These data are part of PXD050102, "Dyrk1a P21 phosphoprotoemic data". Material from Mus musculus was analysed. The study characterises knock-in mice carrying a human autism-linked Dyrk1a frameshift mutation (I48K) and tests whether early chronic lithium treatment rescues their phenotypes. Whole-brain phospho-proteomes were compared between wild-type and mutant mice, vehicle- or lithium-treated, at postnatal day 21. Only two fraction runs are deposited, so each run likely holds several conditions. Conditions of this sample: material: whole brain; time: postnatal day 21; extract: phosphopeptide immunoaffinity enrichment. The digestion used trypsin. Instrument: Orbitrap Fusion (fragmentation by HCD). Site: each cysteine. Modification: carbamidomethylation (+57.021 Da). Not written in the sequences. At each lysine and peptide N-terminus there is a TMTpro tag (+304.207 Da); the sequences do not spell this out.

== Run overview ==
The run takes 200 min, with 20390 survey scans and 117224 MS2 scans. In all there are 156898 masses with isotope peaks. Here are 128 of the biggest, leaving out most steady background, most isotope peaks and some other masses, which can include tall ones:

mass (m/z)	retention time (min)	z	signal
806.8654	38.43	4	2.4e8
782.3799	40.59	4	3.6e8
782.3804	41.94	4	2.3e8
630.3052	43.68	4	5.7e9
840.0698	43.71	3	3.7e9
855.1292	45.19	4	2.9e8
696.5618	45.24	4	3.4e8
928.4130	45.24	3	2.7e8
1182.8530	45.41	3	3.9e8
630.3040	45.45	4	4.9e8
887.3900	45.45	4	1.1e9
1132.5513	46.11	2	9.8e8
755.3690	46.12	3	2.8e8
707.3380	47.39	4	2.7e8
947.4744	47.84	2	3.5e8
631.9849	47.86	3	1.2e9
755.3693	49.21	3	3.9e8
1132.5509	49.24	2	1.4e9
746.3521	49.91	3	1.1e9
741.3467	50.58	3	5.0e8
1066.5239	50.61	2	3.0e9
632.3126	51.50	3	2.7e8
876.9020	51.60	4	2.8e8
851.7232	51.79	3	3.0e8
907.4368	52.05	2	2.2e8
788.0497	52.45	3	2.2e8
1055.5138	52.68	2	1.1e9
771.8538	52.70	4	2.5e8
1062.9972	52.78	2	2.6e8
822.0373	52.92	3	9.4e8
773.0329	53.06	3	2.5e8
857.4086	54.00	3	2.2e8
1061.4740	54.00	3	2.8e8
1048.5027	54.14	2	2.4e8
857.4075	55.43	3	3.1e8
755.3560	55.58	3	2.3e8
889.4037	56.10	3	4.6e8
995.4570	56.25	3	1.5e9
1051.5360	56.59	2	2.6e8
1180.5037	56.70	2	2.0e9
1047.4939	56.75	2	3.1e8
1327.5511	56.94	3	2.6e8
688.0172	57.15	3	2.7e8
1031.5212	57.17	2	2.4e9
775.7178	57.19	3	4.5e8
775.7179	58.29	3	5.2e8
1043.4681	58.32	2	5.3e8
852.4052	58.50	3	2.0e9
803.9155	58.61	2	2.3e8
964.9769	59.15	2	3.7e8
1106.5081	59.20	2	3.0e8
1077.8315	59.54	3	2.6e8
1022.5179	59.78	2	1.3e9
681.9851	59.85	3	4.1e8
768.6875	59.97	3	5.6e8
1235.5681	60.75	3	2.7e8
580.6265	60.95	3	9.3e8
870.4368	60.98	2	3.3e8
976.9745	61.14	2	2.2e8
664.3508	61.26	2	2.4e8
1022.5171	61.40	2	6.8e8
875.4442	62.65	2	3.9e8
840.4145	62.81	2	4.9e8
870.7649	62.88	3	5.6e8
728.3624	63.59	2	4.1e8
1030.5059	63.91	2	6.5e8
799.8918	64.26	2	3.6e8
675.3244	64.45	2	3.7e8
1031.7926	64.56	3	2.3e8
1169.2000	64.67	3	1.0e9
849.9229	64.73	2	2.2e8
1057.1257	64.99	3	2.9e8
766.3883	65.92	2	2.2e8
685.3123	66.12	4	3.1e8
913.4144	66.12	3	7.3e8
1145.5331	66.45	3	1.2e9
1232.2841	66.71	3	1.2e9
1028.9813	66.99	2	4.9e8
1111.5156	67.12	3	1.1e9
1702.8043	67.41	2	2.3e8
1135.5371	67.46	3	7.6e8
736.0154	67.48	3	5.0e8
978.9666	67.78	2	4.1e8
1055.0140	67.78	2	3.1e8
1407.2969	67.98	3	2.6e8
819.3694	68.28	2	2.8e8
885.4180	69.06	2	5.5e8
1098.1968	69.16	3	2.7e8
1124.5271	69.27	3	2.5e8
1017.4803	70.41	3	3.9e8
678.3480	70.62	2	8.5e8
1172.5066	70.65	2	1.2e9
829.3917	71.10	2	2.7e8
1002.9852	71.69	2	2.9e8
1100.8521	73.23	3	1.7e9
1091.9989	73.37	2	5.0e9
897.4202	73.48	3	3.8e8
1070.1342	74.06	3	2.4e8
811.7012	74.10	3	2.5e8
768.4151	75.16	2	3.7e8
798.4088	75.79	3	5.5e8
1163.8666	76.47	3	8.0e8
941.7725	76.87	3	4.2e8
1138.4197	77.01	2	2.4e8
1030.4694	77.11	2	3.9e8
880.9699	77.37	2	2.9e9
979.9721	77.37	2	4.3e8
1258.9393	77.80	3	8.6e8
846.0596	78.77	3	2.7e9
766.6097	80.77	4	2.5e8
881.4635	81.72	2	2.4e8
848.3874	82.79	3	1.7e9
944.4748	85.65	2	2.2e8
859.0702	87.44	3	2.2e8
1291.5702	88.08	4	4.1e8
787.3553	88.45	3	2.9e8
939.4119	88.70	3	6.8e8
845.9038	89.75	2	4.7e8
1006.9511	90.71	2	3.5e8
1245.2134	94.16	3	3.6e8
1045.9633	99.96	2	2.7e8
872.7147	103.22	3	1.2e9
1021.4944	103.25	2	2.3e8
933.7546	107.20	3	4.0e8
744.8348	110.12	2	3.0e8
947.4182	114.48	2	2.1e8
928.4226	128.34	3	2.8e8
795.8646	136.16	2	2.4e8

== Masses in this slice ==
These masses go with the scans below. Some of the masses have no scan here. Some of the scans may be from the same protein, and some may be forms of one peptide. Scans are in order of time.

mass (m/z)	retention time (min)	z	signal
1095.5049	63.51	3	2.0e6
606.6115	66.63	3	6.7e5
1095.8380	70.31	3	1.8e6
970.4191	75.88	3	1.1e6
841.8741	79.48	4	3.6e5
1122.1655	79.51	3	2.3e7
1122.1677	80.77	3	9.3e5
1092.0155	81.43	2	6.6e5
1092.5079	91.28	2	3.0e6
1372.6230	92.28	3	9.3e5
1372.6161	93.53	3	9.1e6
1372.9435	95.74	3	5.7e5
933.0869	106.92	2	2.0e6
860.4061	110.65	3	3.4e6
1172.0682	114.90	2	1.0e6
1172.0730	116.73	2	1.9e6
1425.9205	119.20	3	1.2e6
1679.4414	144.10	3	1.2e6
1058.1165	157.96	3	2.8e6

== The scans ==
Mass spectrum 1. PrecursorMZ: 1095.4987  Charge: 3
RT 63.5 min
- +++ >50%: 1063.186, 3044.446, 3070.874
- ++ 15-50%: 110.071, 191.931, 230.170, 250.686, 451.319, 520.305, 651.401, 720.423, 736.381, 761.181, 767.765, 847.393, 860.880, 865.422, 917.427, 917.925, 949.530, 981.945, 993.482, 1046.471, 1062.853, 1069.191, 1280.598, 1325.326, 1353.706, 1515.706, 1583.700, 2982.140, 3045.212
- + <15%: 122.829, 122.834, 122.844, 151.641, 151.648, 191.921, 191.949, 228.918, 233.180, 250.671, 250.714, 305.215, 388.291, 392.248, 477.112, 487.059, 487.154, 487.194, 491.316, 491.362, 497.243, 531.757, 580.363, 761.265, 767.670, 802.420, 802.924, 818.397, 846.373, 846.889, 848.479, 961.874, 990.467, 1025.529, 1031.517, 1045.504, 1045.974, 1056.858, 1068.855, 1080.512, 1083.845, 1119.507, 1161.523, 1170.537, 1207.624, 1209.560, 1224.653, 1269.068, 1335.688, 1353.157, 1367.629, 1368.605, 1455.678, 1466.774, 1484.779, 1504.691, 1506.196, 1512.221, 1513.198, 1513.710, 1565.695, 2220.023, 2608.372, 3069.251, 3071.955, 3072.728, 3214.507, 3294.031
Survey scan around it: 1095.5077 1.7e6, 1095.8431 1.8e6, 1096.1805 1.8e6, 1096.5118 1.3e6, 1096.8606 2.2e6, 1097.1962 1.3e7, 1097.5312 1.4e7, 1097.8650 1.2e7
Interpretation: SQSEEQSEASSEHLEQFTQS(+79.97)AEK - high
Ion assignments:
110.071: Imm-H
305.215: whole tag
392.248: b1
451.319: y1
520.305: b2
580.363: y2
651.401: y3
720.423: y4-98
736.381: b4
802.420: y11-98(2+)
802.924: y11-98(2+) M+1
818.397: y4
848.479: y5-98
860.880: b13(2+)
865.422: b5
917.427: b14(2+)
917.925: b14(2+) M+1
949.530: y6-98
981.945: b15(2+)
993.482: b6
1045.974: b16(2+)
1062.853: p-98(3+)
1063.186: p-98(3+) M+1
1080.512: b7
1119.507: b17(2+)
1161.523: b18-17(2+)
1209.560: b8
1224.653: y8-98
1280.598: b9
1353.706: y9-98
1367.629: b10
1368.605: b22-98(2+)
1466.774: y10-98
1565.695: b12-18
1583.700: b12
2220.023: b17-18

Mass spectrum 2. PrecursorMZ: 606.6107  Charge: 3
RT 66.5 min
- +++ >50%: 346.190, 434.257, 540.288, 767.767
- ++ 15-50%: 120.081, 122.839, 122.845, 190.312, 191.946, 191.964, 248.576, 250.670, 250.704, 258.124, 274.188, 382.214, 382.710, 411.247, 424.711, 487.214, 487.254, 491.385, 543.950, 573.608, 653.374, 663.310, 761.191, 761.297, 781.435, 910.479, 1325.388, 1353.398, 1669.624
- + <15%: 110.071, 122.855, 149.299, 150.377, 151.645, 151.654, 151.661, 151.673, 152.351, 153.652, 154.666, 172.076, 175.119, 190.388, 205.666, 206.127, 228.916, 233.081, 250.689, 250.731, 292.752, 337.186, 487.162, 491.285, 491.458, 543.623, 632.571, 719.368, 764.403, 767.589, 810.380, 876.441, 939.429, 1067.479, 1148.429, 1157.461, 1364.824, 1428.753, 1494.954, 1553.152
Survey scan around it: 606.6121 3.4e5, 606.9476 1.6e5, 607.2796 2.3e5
Interpretation: ECS(+79.97)FEQLEHVR - very high
Ion assignments:
110.071: Imm-H
120.081: Imm-F
175.119: y1
206.127: y3(2+)
274.188: y2
382.214: y6-18(2+)
382.710: y6-17(2+)
411.247: y3
434.257: b1
540.288: y4
653.374: y5
663.310: b3-98
764.403: y6-17
781.435: y6
810.380: b4-98
910.479: y7
939.429: b5-98
1067.479: b6-98
1148.429: b6-17

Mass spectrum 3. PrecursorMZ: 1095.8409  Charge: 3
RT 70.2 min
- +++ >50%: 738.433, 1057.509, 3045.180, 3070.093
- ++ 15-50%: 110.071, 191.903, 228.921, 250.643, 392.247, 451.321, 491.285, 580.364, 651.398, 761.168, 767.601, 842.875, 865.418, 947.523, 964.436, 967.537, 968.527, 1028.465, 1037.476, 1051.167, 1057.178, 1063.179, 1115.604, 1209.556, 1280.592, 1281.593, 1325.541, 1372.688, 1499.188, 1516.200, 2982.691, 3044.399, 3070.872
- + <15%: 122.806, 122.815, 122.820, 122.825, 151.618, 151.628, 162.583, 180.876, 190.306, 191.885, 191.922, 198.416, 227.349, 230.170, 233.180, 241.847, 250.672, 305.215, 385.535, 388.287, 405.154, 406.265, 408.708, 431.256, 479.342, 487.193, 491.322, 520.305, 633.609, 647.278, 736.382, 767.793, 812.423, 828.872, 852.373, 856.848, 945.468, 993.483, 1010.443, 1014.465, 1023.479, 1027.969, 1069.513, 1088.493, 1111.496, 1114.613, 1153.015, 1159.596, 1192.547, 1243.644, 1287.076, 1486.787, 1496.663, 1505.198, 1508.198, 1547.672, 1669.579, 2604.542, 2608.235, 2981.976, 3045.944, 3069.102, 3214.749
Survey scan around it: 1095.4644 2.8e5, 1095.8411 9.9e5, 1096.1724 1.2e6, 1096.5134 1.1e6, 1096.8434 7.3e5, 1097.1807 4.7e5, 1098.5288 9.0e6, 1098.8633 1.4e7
Relative to scan 1, the neutral mass is about 1.03 Da heavier. Shared peaks include scan 1's b4, b5, b6, b8, b9, y1, y2 and y3.
Interpretation: SQSEEQSEAS(+79.97)SEHLEQ(+0.98)FTQSAEK - moderate or SQSEEQSEAS(+79.97)SEHLEQFTQ(+0.98)SAEK - very low
Ion assignments, assuming the first:
110.071: Imm-H
305.215: whole tag
392.247: b1
451.321: y1
520.305: b2
580.364: y2
651.398: y3
736.382: b4
738.433: y4
865.418: b5
967.537: y6
993.483: b6
1037.476: b16-98(2+)
1063.179: p-98(3+)
1114.613: y7
1209.556: b8
1243.644: y8
1280.592: b9
1281.593: b9 M+1
1372.688: y9

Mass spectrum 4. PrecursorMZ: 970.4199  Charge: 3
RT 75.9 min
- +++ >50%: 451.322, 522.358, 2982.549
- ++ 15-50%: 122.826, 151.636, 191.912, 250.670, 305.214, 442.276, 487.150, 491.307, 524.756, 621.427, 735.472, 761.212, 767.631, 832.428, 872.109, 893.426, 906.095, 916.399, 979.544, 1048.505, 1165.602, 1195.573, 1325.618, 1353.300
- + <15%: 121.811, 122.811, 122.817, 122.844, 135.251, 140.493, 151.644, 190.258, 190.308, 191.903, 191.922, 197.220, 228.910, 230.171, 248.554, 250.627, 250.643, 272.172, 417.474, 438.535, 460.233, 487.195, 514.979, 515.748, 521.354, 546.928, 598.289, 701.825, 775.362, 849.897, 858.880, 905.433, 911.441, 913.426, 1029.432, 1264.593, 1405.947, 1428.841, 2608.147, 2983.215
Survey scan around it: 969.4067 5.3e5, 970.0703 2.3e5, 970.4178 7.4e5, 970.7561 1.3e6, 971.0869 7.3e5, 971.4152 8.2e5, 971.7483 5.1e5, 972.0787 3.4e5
Interpretation: HFQDSEFSS(+79.97)S(+79.97)QGEDENVAK - low or HFQDSEFS(+79.97)SS(+79.97)QGEDENVAK - very low or HFQDSEFS(+79.97)S(+79.97)SQGEDENVAK - very low
The peaks do not settle the modification site.
Ion assignments, assuming the first:
305.214: whole tag
442.276: b1
451.322: y1
460.233: b5(2+)
515.748: b6-18(2+)
522.358: y2
524.756: b6(2+)
598.289: b7(2+)
621.427: y3
735.472: y4
832.428: b4
979.544: y6
1048.505: b6
1165.602: y8
1195.573: b7
1264.593: b8-18

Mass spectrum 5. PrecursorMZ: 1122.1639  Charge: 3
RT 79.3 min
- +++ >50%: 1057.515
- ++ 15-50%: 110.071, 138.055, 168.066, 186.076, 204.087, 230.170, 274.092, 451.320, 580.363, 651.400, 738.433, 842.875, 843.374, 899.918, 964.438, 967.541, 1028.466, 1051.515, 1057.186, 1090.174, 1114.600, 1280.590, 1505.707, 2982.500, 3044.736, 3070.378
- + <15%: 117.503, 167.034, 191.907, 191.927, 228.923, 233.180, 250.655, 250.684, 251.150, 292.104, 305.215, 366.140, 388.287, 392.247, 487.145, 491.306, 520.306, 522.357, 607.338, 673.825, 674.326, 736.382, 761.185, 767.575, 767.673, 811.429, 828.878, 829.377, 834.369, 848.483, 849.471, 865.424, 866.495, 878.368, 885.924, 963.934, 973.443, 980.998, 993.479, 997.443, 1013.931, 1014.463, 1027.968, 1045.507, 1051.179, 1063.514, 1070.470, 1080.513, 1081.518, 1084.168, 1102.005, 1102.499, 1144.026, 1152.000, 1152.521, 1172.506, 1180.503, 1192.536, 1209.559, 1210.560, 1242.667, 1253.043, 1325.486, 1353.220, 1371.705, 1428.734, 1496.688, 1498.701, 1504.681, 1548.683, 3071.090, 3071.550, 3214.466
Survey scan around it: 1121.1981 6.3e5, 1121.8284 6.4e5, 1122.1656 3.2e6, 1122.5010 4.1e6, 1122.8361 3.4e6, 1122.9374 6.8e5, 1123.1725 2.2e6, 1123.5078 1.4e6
Relative to scan 1, this peptide measures about 80.00 Da heavier. Shared peaks include that scan's b5, b6, b7, b8, b9, y1, y2 and y3.
Interpretation: SQSEEQSEAS(+79.97)S(+79.97)EHLEQFTQSAEK - very high
Ion assignments:
110.071: Imm-H
305.215: whole tag
392.247: b1
451.320: y1
520.306: b2
580.363: y2
607.338: b3
651.400: y3
736.382: b4
738.433: y4
811.429: y11(2+)
848.483: y5-18
849.471: y5-17
865.424: b5
866.495: y5
967.541: y6
993.479: b6
1080.513: b7
1081.518: b7 M+1
1114.600: y7
1192.536: b8-17
1209.559: b8
1210.560: b8 M+1
1242.667: y8
1280.590: b9
1371.705: y9

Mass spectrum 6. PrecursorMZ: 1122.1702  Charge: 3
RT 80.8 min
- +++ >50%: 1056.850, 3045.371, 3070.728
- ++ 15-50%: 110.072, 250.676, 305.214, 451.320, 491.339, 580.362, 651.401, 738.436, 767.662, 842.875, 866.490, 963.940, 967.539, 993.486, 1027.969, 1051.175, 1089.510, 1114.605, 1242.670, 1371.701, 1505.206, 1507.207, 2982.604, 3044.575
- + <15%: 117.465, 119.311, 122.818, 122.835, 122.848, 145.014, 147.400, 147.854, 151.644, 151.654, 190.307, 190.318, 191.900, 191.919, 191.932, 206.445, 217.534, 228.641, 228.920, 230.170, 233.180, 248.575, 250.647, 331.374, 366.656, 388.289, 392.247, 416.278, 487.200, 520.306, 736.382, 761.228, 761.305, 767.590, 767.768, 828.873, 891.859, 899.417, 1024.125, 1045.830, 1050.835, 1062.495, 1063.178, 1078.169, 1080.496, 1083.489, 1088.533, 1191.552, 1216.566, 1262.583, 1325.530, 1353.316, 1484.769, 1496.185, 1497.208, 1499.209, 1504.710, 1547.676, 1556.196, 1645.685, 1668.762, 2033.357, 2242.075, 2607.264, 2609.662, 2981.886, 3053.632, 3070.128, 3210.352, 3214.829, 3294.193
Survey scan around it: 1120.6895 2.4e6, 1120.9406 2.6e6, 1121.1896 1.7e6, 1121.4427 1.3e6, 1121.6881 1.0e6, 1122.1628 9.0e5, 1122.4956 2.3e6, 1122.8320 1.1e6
Interpretation: SQSEEQS(+79.97)EASS(+79.97)EHLEQFTQSAEK - low or SQSEEQS(+79.97)EAS(+79.97)SEHLEQFTQSAEK - very low or SQSEEQSEAS(+79.97)S(+79.97)EHLEQFTQSAEK - very low
The peaks do not settle the modification site.
Ion assignments, assuming the first:
110.072: Imm-H
305.214: whole tag
392.247: b1
451.320: y1
520.306: b2
580.362: y2
651.401: y3
736.382: b4
738.436: y4
866.490: y5
891.859: b13-98(2+)
967.539: y6
993.486: b6
1062.495: b7-98
1089.510: p-98(3+)
1114.605: y7
1191.552: b8-98
1242.670: y8
1262.583: b9-98
1371.701: y9

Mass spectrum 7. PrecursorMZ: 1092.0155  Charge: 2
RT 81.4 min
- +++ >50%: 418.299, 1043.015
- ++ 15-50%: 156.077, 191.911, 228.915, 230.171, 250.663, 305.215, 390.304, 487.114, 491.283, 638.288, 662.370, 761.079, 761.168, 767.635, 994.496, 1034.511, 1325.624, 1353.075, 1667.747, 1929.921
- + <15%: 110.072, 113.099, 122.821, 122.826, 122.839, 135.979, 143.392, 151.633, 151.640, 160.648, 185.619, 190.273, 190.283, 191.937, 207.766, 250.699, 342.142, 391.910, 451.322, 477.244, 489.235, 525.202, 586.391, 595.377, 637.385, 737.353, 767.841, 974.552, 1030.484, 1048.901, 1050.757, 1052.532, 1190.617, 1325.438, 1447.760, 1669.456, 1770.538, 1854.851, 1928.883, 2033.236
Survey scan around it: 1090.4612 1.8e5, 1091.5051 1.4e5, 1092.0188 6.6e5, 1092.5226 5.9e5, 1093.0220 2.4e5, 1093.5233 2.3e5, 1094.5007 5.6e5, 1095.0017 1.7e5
Interpretation: LPATSAESESAVIS(+79.97)NGEH - very high
Ion assignments:
110.072: Imm-H
156.077: y1
305.215: whole tag
342.142: y3
390.304: a1
418.299: b1
525.202: y5-98
586.391: b3
638.288: y6-98
737.353: y7-98
974.552: b7
1190.617: b9
1447.760: b12
1667.747: y17-98

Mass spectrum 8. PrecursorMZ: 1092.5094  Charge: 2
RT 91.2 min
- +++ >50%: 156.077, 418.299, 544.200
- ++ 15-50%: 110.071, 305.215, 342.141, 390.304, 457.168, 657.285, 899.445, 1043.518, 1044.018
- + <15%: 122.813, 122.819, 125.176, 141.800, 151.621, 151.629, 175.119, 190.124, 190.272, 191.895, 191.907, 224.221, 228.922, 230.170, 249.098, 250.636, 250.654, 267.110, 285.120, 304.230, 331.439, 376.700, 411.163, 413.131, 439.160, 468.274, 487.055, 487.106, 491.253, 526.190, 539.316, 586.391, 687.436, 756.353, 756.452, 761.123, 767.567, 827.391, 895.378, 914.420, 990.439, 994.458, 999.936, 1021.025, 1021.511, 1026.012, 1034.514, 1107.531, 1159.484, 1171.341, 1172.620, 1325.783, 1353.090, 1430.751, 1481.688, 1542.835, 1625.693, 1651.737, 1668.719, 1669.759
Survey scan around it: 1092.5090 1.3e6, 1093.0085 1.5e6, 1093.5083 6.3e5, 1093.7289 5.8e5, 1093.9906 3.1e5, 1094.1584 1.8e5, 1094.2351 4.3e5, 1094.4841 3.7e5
Interpretation: LPATS(+79.97)AESESAVISDGEH - moderate or LPATSAES(+79.97)ESAVISDGEH - very low
The peaks do not settle the modification site.
Ion assignments, assuming the first:
110.071: Imm-H
156.077: y1
267.110: y2-18
285.120: y2
305.215: whole tag
342.141: y3
390.304: a1
418.299: b1
439.160: y4-18
457.168: y4
526.190: y5-18
544.200: y5
586.391: b3
657.285: y6
687.436: b4
756.353: y7
756.452: b5-98
827.391: y8
914.420: y9
1043.518: p-98(2+)
1044.018: p-98(2+) M+1
1172.620: b9-98
1542.835: b13-98

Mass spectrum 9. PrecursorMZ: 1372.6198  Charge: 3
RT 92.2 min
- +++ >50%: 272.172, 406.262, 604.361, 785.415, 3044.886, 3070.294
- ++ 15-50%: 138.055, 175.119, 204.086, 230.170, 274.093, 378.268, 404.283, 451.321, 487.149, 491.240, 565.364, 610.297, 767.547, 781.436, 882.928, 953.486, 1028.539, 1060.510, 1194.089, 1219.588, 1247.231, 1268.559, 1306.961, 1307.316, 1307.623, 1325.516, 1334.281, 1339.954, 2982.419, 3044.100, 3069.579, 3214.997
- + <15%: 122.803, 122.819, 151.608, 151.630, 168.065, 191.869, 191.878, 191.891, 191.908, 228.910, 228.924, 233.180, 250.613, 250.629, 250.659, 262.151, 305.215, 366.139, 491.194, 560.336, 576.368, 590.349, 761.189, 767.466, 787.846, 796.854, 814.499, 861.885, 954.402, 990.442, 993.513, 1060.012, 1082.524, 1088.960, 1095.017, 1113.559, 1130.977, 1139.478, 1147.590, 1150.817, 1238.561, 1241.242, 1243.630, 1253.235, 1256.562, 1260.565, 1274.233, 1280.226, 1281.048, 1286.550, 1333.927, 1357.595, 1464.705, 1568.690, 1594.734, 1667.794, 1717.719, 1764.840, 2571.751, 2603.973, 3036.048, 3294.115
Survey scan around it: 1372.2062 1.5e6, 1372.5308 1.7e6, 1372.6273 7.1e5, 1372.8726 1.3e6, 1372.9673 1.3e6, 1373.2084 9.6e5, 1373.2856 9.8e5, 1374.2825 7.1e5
Interpretation: VADSSSFDEDSSDALS(+79.97)PEQPASHESQGSVPSPLESR - very low or VADS(+79.97)SSFDEDSSDALSPEQPASHESQGSVPSPLESR - very low or VADSS(+79.97)SFDEDSSDALSPEQPASHESQGSVPSPLESR - very low or VADSSS(+79.97)FDEDSSDALSPEQPASHESQGSVPSPLESR - very low
The peaks do not settle the modification site.
Ion assignments, assuming the first:
175.119: y1
262.151: y2
305.215: whole tag
404.283: b1
590.349: b3
785.415: y7
882.928: y17(2+)
1028.539: y10
1060.012: y20(2+)
1060.510: y20(2+) M+1
1243.630: y12
1339.954: p-98(3+)
1357.595: b10
1667.794: y16
1717.719: b14
1764.840: y17
3070.294: b26-18

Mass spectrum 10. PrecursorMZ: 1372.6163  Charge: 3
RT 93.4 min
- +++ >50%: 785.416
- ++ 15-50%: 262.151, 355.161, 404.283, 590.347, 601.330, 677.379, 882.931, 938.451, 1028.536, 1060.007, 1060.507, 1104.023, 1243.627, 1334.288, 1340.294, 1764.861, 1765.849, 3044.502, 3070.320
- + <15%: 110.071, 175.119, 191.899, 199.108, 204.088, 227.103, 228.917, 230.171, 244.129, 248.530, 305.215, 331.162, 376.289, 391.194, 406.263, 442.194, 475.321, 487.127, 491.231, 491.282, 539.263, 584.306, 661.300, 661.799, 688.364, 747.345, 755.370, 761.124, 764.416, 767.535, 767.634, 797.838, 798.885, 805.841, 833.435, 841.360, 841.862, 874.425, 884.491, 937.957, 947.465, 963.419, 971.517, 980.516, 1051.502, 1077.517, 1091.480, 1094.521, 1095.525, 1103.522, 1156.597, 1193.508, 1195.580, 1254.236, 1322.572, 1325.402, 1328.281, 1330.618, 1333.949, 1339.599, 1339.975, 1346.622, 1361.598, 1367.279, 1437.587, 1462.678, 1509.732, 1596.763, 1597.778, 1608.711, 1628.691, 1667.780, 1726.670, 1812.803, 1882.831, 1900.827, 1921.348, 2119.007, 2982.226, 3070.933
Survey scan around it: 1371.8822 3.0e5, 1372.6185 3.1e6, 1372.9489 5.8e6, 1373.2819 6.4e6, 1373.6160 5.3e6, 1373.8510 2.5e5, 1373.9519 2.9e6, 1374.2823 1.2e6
Interpretation: VADSSS(+79.97)FDEDSSDALSPEQPASHESQGSVPSPLESR - high
Ion assignments:
110.071: Imm-H
175.119: y1
199.108: int PE-28
227.103: int PE
244.129: y4-17(2+)
262.151: y2
305.215: whole tag
355.161: int PEQ
376.289: a1
391.194: y3
404.283: b1
442.194: int SPEQ
475.321: b2
584.306: y5-17
590.347: b3
601.330: y5
677.379: b4
688.364: y6
755.370: y14(2+)
764.416: b5
785.416: y7
798.885: y15(2+)
833.435: b6-98
874.425: y17-17(2+)
882.931: y17(2+)
884.491: y8
937.957: y18-18(2+)
938.451: y18-17(2+)
971.517: y9
1028.536: y10
1051.502: y20-17(2+)
1060.007: y20(2+)
1060.507: y20(2+) M+1
1094.521: y21-18(2+)
1095.525: b8-98
1103.522: y21(2+)
1104.023: y21(2+) M+1
1156.597: y11
1193.508: b8
1195.580: y23(2+)
1243.627: y12
1339.599: b10-98
1437.587: b10
1509.732: y14
1596.763: y15
1597.778: y15 M+1
1628.691: b13-98
1726.670: b13
1764.861: y17
1812.803: b15-98
2119.007: y20

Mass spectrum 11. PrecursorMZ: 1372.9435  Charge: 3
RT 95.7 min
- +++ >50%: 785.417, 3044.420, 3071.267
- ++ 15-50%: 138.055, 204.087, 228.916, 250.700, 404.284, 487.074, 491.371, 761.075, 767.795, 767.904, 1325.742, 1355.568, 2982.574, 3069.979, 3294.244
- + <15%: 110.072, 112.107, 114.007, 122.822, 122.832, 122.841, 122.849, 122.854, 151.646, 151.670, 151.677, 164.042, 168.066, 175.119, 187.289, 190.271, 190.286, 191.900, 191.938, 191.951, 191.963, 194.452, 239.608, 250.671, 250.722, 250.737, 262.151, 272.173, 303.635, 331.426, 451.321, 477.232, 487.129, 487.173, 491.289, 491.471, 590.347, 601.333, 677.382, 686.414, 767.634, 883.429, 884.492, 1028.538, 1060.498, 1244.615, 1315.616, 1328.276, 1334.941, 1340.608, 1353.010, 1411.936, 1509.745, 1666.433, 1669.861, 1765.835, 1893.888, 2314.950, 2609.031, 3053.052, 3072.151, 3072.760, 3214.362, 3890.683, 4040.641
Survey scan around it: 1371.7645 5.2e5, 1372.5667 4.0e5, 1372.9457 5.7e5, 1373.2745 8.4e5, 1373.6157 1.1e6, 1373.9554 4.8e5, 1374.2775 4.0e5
Compared with scan 10, the neutral mass is about 0.98 Da heavier. The peaks in common include scan 10's b3, b4, y1, y2, y5, y7, y8 and y10. Moved by the same mass, divided by the ion's charge: that scan's y12 to 1244.615, y17 to 1765.835, y17(2+) to 883.429, y20(2+) to 1060.498.
Interpretation: VADSS(+79.97)SFDEDSSDALSPEQPASHESQ(+0.98)GSVPSPLESR - high
Ion assignments:
110.072: Imm-H
175.119: y1
262.151: y2
404.284: b1
590.347: b3
601.333: y5
677.382: b4
785.417: y7
883.429: y17(2+)
884.492: y8
1028.538: y10
1060.498: y20(2+)
1244.615: y12
1765.835: y17
1893.888: y18
3071.267: b26-18

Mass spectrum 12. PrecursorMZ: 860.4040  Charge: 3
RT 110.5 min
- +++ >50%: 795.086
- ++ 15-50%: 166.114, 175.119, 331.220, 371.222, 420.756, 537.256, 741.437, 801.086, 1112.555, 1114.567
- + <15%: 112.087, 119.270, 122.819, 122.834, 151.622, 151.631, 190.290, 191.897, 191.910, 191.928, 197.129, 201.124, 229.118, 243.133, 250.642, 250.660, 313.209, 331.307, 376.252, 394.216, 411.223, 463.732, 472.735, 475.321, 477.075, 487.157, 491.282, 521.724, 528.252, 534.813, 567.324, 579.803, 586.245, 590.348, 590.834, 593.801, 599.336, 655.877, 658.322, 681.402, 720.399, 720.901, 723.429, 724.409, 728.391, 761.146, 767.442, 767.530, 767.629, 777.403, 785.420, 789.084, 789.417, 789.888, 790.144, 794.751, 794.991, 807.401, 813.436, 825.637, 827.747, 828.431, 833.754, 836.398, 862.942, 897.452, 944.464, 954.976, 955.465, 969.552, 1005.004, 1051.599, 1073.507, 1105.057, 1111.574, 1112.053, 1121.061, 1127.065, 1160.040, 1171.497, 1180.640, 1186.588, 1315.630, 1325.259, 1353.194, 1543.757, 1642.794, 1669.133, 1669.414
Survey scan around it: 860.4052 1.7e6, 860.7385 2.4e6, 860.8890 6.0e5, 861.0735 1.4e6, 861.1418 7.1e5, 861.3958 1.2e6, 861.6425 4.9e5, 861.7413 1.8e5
Interpretation: AVDS(+79.97)S(+79.97)SEEIEVEVPVVDRR - high or AVDS(+79.97)SS(+79.97)EEIEVEVPVVDRR - very low
The peaks do not settle the modification site.
Ion assignments, assuming the first:
112.087: Imm-R-17
166.114: y2(2+)
175.119: y1
313.209: y2-18
331.220: y2
371.222: y6(2+)
376.252: b1
411.223: int PVVD
420.756: y7(2+)
475.321: b2
534.813: y9(2+)
567.324: int PVVDR
590.348: b3
599.336: y10(2+)
655.877: y11(2+)
720.399: y12(2+)
720.901: y12(2+) M+1
723.429: y6-18
724.409: y6-17
741.437: y6
827.747: p-98(3+)
828.431: y14(2+)
862.942: y15-98(2+)
969.552: y8
1051.599: y9-17
1180.640: y10-17

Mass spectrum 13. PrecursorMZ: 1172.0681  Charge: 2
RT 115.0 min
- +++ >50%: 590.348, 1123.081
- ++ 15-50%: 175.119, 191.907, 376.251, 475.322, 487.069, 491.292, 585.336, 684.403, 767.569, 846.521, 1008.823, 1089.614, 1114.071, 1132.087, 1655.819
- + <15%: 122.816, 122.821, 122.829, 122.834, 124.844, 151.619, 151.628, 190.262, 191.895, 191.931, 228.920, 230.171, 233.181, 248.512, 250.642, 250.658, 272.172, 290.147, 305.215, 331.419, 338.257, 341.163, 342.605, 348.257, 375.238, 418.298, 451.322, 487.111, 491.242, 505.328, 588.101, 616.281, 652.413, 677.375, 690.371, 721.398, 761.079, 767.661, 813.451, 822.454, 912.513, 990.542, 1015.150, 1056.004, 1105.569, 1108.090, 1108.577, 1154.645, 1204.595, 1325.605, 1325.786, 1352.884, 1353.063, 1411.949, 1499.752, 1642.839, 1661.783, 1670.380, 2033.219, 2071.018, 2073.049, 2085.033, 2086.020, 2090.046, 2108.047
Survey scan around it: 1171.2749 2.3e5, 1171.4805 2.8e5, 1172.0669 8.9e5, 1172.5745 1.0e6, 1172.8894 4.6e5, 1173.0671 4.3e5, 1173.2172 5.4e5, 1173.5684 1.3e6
Against scan 12, this peptide measures about 236.07 Da lighter. Shared peaks include scan 12's b1, b2, b3 and y1.
Interpretation: AVDSS(+79.97)SEEIEVEVPVVDR - high or AVDSSS(+79.97)EEIEVEVPVVDR - very low
The peaks do not settle the modification site.
Ion assignments, assuming the first:
175.119: y1
290.147: y2
305.215: whole tag
348.257: a1
376.251: b1
475.322: b2
585.336: y5
590.348: b3
677.375: b4
684.403: y6
813.451: y7
912.513: y8
1123.081: p-98(2+)
1154.645: y10
1204.595: b9-98
1499.752: y13
1655.819: y15-98
2071.018: b17-98

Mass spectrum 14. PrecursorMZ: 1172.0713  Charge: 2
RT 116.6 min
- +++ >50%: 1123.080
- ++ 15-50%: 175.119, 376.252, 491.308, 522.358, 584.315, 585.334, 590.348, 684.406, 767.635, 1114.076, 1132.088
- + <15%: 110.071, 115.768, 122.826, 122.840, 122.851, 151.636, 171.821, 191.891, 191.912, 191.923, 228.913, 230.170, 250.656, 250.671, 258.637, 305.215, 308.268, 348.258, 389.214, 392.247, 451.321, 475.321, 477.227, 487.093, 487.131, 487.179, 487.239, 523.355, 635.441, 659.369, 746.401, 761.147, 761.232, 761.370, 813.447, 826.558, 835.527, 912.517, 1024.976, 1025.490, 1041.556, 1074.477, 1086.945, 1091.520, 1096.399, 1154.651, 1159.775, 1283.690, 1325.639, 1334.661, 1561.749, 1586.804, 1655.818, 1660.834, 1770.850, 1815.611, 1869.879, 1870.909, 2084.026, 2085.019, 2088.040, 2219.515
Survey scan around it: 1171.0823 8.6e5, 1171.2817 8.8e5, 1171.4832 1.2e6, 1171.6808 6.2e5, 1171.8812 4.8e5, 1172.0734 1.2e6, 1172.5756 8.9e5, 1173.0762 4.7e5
Same precursor as scan 13, but 2 min later. A modification may sit on another residue here, which would move the fragments between the two sites. The peaks in common include that scan's b2, b3, y1, y5, y6, y7, y8 and y10.
Interpretation: AVDS(+79.97)SSEEIEVEVPVVDR - high or AVDSS(+79.97)SEEIEVEVPVVDR - very low
The peaks do not settle the modification site.
Ion assignments, assuming the first:
175.119: y1
305.215: whole tag
348.258: a1
376.252: b1
389.214: y3
475.321: b2
585.334: y5
590.348: b3
659.369: b4-98
684.406: y6
746.401: b5-98
813.447: y7
912.517: y8
1041.556: y9
1091.520: b8-98
1123.080: p-98(2+)
1154.651: y10
1283.690: y11
1561.749: b12-98
1586.804: y14
1655.818: y15-98
1660.834: b13-98
1770.850: y16-98

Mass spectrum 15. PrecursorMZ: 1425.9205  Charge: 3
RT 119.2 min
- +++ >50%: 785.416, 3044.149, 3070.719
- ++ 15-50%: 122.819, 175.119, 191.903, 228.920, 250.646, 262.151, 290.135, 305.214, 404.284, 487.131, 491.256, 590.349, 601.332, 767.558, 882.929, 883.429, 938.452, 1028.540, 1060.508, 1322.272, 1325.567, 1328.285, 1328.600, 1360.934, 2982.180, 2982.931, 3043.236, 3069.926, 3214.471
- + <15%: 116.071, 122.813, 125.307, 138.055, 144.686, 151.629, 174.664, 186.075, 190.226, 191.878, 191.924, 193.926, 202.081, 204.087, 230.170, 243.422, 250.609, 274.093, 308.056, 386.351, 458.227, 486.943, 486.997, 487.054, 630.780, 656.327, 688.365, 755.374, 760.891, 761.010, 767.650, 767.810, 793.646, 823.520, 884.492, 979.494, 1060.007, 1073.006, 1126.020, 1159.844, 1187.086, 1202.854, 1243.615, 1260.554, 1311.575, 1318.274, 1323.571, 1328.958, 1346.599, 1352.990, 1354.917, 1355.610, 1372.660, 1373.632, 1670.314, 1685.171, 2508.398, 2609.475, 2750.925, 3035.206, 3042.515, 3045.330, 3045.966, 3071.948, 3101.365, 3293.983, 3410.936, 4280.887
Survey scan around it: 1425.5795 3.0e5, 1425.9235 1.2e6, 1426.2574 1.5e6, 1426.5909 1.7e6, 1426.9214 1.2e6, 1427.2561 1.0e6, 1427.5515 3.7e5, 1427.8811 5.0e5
Interpretation: VADS(+79.97)S(+79.97)SFDEDSSDALS(+79.97)PEQPASHESQGSVPSPLESR - very low or VADSS(+79.97)S(+79.97)FDEDSSDALS(+79.97)PEQPASHESQGSVPSPLESR - very low or VADS(+79.97)SS(+79.97)FDEDSSDALS(+79.97)PEQPASHESQGSVPSPLESR - very low or VADS(+79.97)S(+79.97)S(+79.97)FDEDSSDALSPEQPASHESQGSVPSPLESR - very low
The peaks do not settle the modification site.
Ion assignments, assuming the first:
175.119: y1
262.151: y2
305.214: whole tag
404.284: b1
590.349: b3
601.332: y5
688.365: y6
755.374: y14(2+)
785.416: y7
882.929: y17(2+)
883.429: y17(2+) M+1
884.492: y8
938.452: y18-17(2+)
1028.540: y10
1060.007: y20(2+)
1060.508: y20(2+) M+1
1372.660: y13

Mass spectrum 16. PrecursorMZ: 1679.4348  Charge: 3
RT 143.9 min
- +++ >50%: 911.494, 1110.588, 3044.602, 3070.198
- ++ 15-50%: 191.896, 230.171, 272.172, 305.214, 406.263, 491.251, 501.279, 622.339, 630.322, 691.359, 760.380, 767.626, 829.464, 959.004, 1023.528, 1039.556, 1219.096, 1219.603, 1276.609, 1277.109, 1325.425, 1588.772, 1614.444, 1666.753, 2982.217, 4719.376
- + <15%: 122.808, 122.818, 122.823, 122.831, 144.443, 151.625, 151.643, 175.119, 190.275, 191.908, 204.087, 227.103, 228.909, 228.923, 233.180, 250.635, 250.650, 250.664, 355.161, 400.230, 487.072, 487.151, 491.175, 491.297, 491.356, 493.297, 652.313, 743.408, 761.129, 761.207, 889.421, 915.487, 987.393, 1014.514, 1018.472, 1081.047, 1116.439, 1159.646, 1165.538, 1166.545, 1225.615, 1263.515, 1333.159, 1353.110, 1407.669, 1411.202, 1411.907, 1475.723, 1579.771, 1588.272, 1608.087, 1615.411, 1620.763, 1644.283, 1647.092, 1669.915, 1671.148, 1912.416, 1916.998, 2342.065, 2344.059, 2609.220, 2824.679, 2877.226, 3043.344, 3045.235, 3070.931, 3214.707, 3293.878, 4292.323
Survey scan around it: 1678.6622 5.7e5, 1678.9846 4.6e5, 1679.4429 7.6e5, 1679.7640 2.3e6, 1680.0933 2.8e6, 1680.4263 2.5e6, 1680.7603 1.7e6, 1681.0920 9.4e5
Interpretation: TSES(+79.97)S(+79.97)EEFLEEEPEQGVIDFEDESGDKDAQPALETQPR - high
Ion assignments:
175.119: y1
272.172: y2
305.214: whole tag
355.161: int PEQ
400.230: y3
406.263: b1
493.297: b2
501.279: y4
622.339: b3
630.322: y5
691.359: b4-98
743.408: y6
829.464: y12(2+)
911.494: y8
915.487: y14(2+)
959.004: y15(2+)
987.393: b6-98
1014.514: y16-18(2+)
1023.528: y16(2+)
1039.556: y9
1081.047: y17(2+)
1110.588: y10
1116.439: b7-98
1219.096: y19(2+)
1219.603: y19(2+) M+1
1225.615: y11
1263.515: b8-98
1276.609: y20(2+)
1277.109: y20(2+) M+1
1333.159: y21(2+)
1411.202: y23(2+)
1579.771: y26-17(2+)
1588.272: y26(2+)
1588.772: y26(2+) M+1
1644.283: y27-17(2+)
1916.998: y15

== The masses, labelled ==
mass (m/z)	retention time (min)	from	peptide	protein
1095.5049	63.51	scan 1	SQSEEQSEASSEHLEQFTQS(+79.97)AEK	Fam169a
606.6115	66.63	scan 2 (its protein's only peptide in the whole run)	ECS(+79.97)FEQLEHVR	Ccdc28b (rests on one peptide)
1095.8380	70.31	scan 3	SQSEEQSEAS(+79.97)SEHLEQ(+0.98)FTQSAEK (uncertain)	Fam169a
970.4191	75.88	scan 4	HFQDSEFSS(+79.97)S(+79.97)QGEDENVAK (site uncertain)	Fam169a
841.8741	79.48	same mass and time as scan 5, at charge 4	SQSEEQSEAS(+79.97)S(+79.97)EHLEQFTQSAEK	Fam169a
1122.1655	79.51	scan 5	SQSEEQSEAS(+79.97)S(+79.97)EHLEQFTQSAEK	Fam169a
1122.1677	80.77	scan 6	SQSEEQS(+79.97)EASS(+79.97)EHLEQFTQSAEK (site uncertain)	Fam169a
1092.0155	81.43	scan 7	LPATSAESESAVIS(+79.97)NGEH	Hmgcs1
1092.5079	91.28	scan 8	LPATS(+79.97)AESESAVISDGEH (site uncertain)	Hmgcs1 (or a close relative)
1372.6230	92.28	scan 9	VADSSSFDEDSSDALS(+79.97)PEQPASHESQGSVPSPLESR (only a guess)	Mrtfa, if the peptide is right
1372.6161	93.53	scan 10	VADSSS(+79.97)FDEDSSDALSPEQPASHESQGSVPSPLESR	Mrtfa
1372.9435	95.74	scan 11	VADSS(+79.97)SFDEDSSDALSPEQPASHESQ(+0.98)GSVPSPLESR	Mrtfa
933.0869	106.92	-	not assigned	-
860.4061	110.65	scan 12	AVDS(+79.97)S(+79.97)SEEIEVEVPVVDRR (site uncertain)	Fam169a
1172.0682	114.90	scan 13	AVDSS(+79.97)SEEIEVEVPVVDR (site uncertain)	Fam169a
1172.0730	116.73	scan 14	AVDS(+79.97)SSEEIEVEVPVVDR (site uncertain)	Fam169a
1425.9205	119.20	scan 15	VADS(+79.97)S(+79.97)SFDEDSSDALS(+79.97)PEQPASHESQGSVPSPLESR (only a guess)	Mrtfa, if the peptide is right
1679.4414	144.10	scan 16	TSES(+79.97)S(+79.97)EEFLEEEPEQGVIDFEDESGDKDAQPALETQPR	Fam169a
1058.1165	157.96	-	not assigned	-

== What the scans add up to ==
- Scans 1, 3, 4, 5, 6, 12, 13, 14 and 16: 5 peptides of Soluble lamin-associated protein of 75 kDa (Fam169a, Q5XG69). These scans cover residues 339-357, 373-410 and 604-645 of its 665 residues.
- Scans 7 and 8: 2 peptides of Hydroxymethylglutaryl-CoA synthase, cytoplasmic (Hmgcs1, Q8JZK9). These scans cover residues 503-520 of its 520 residues. 1 of the peptides could also come from a close relative.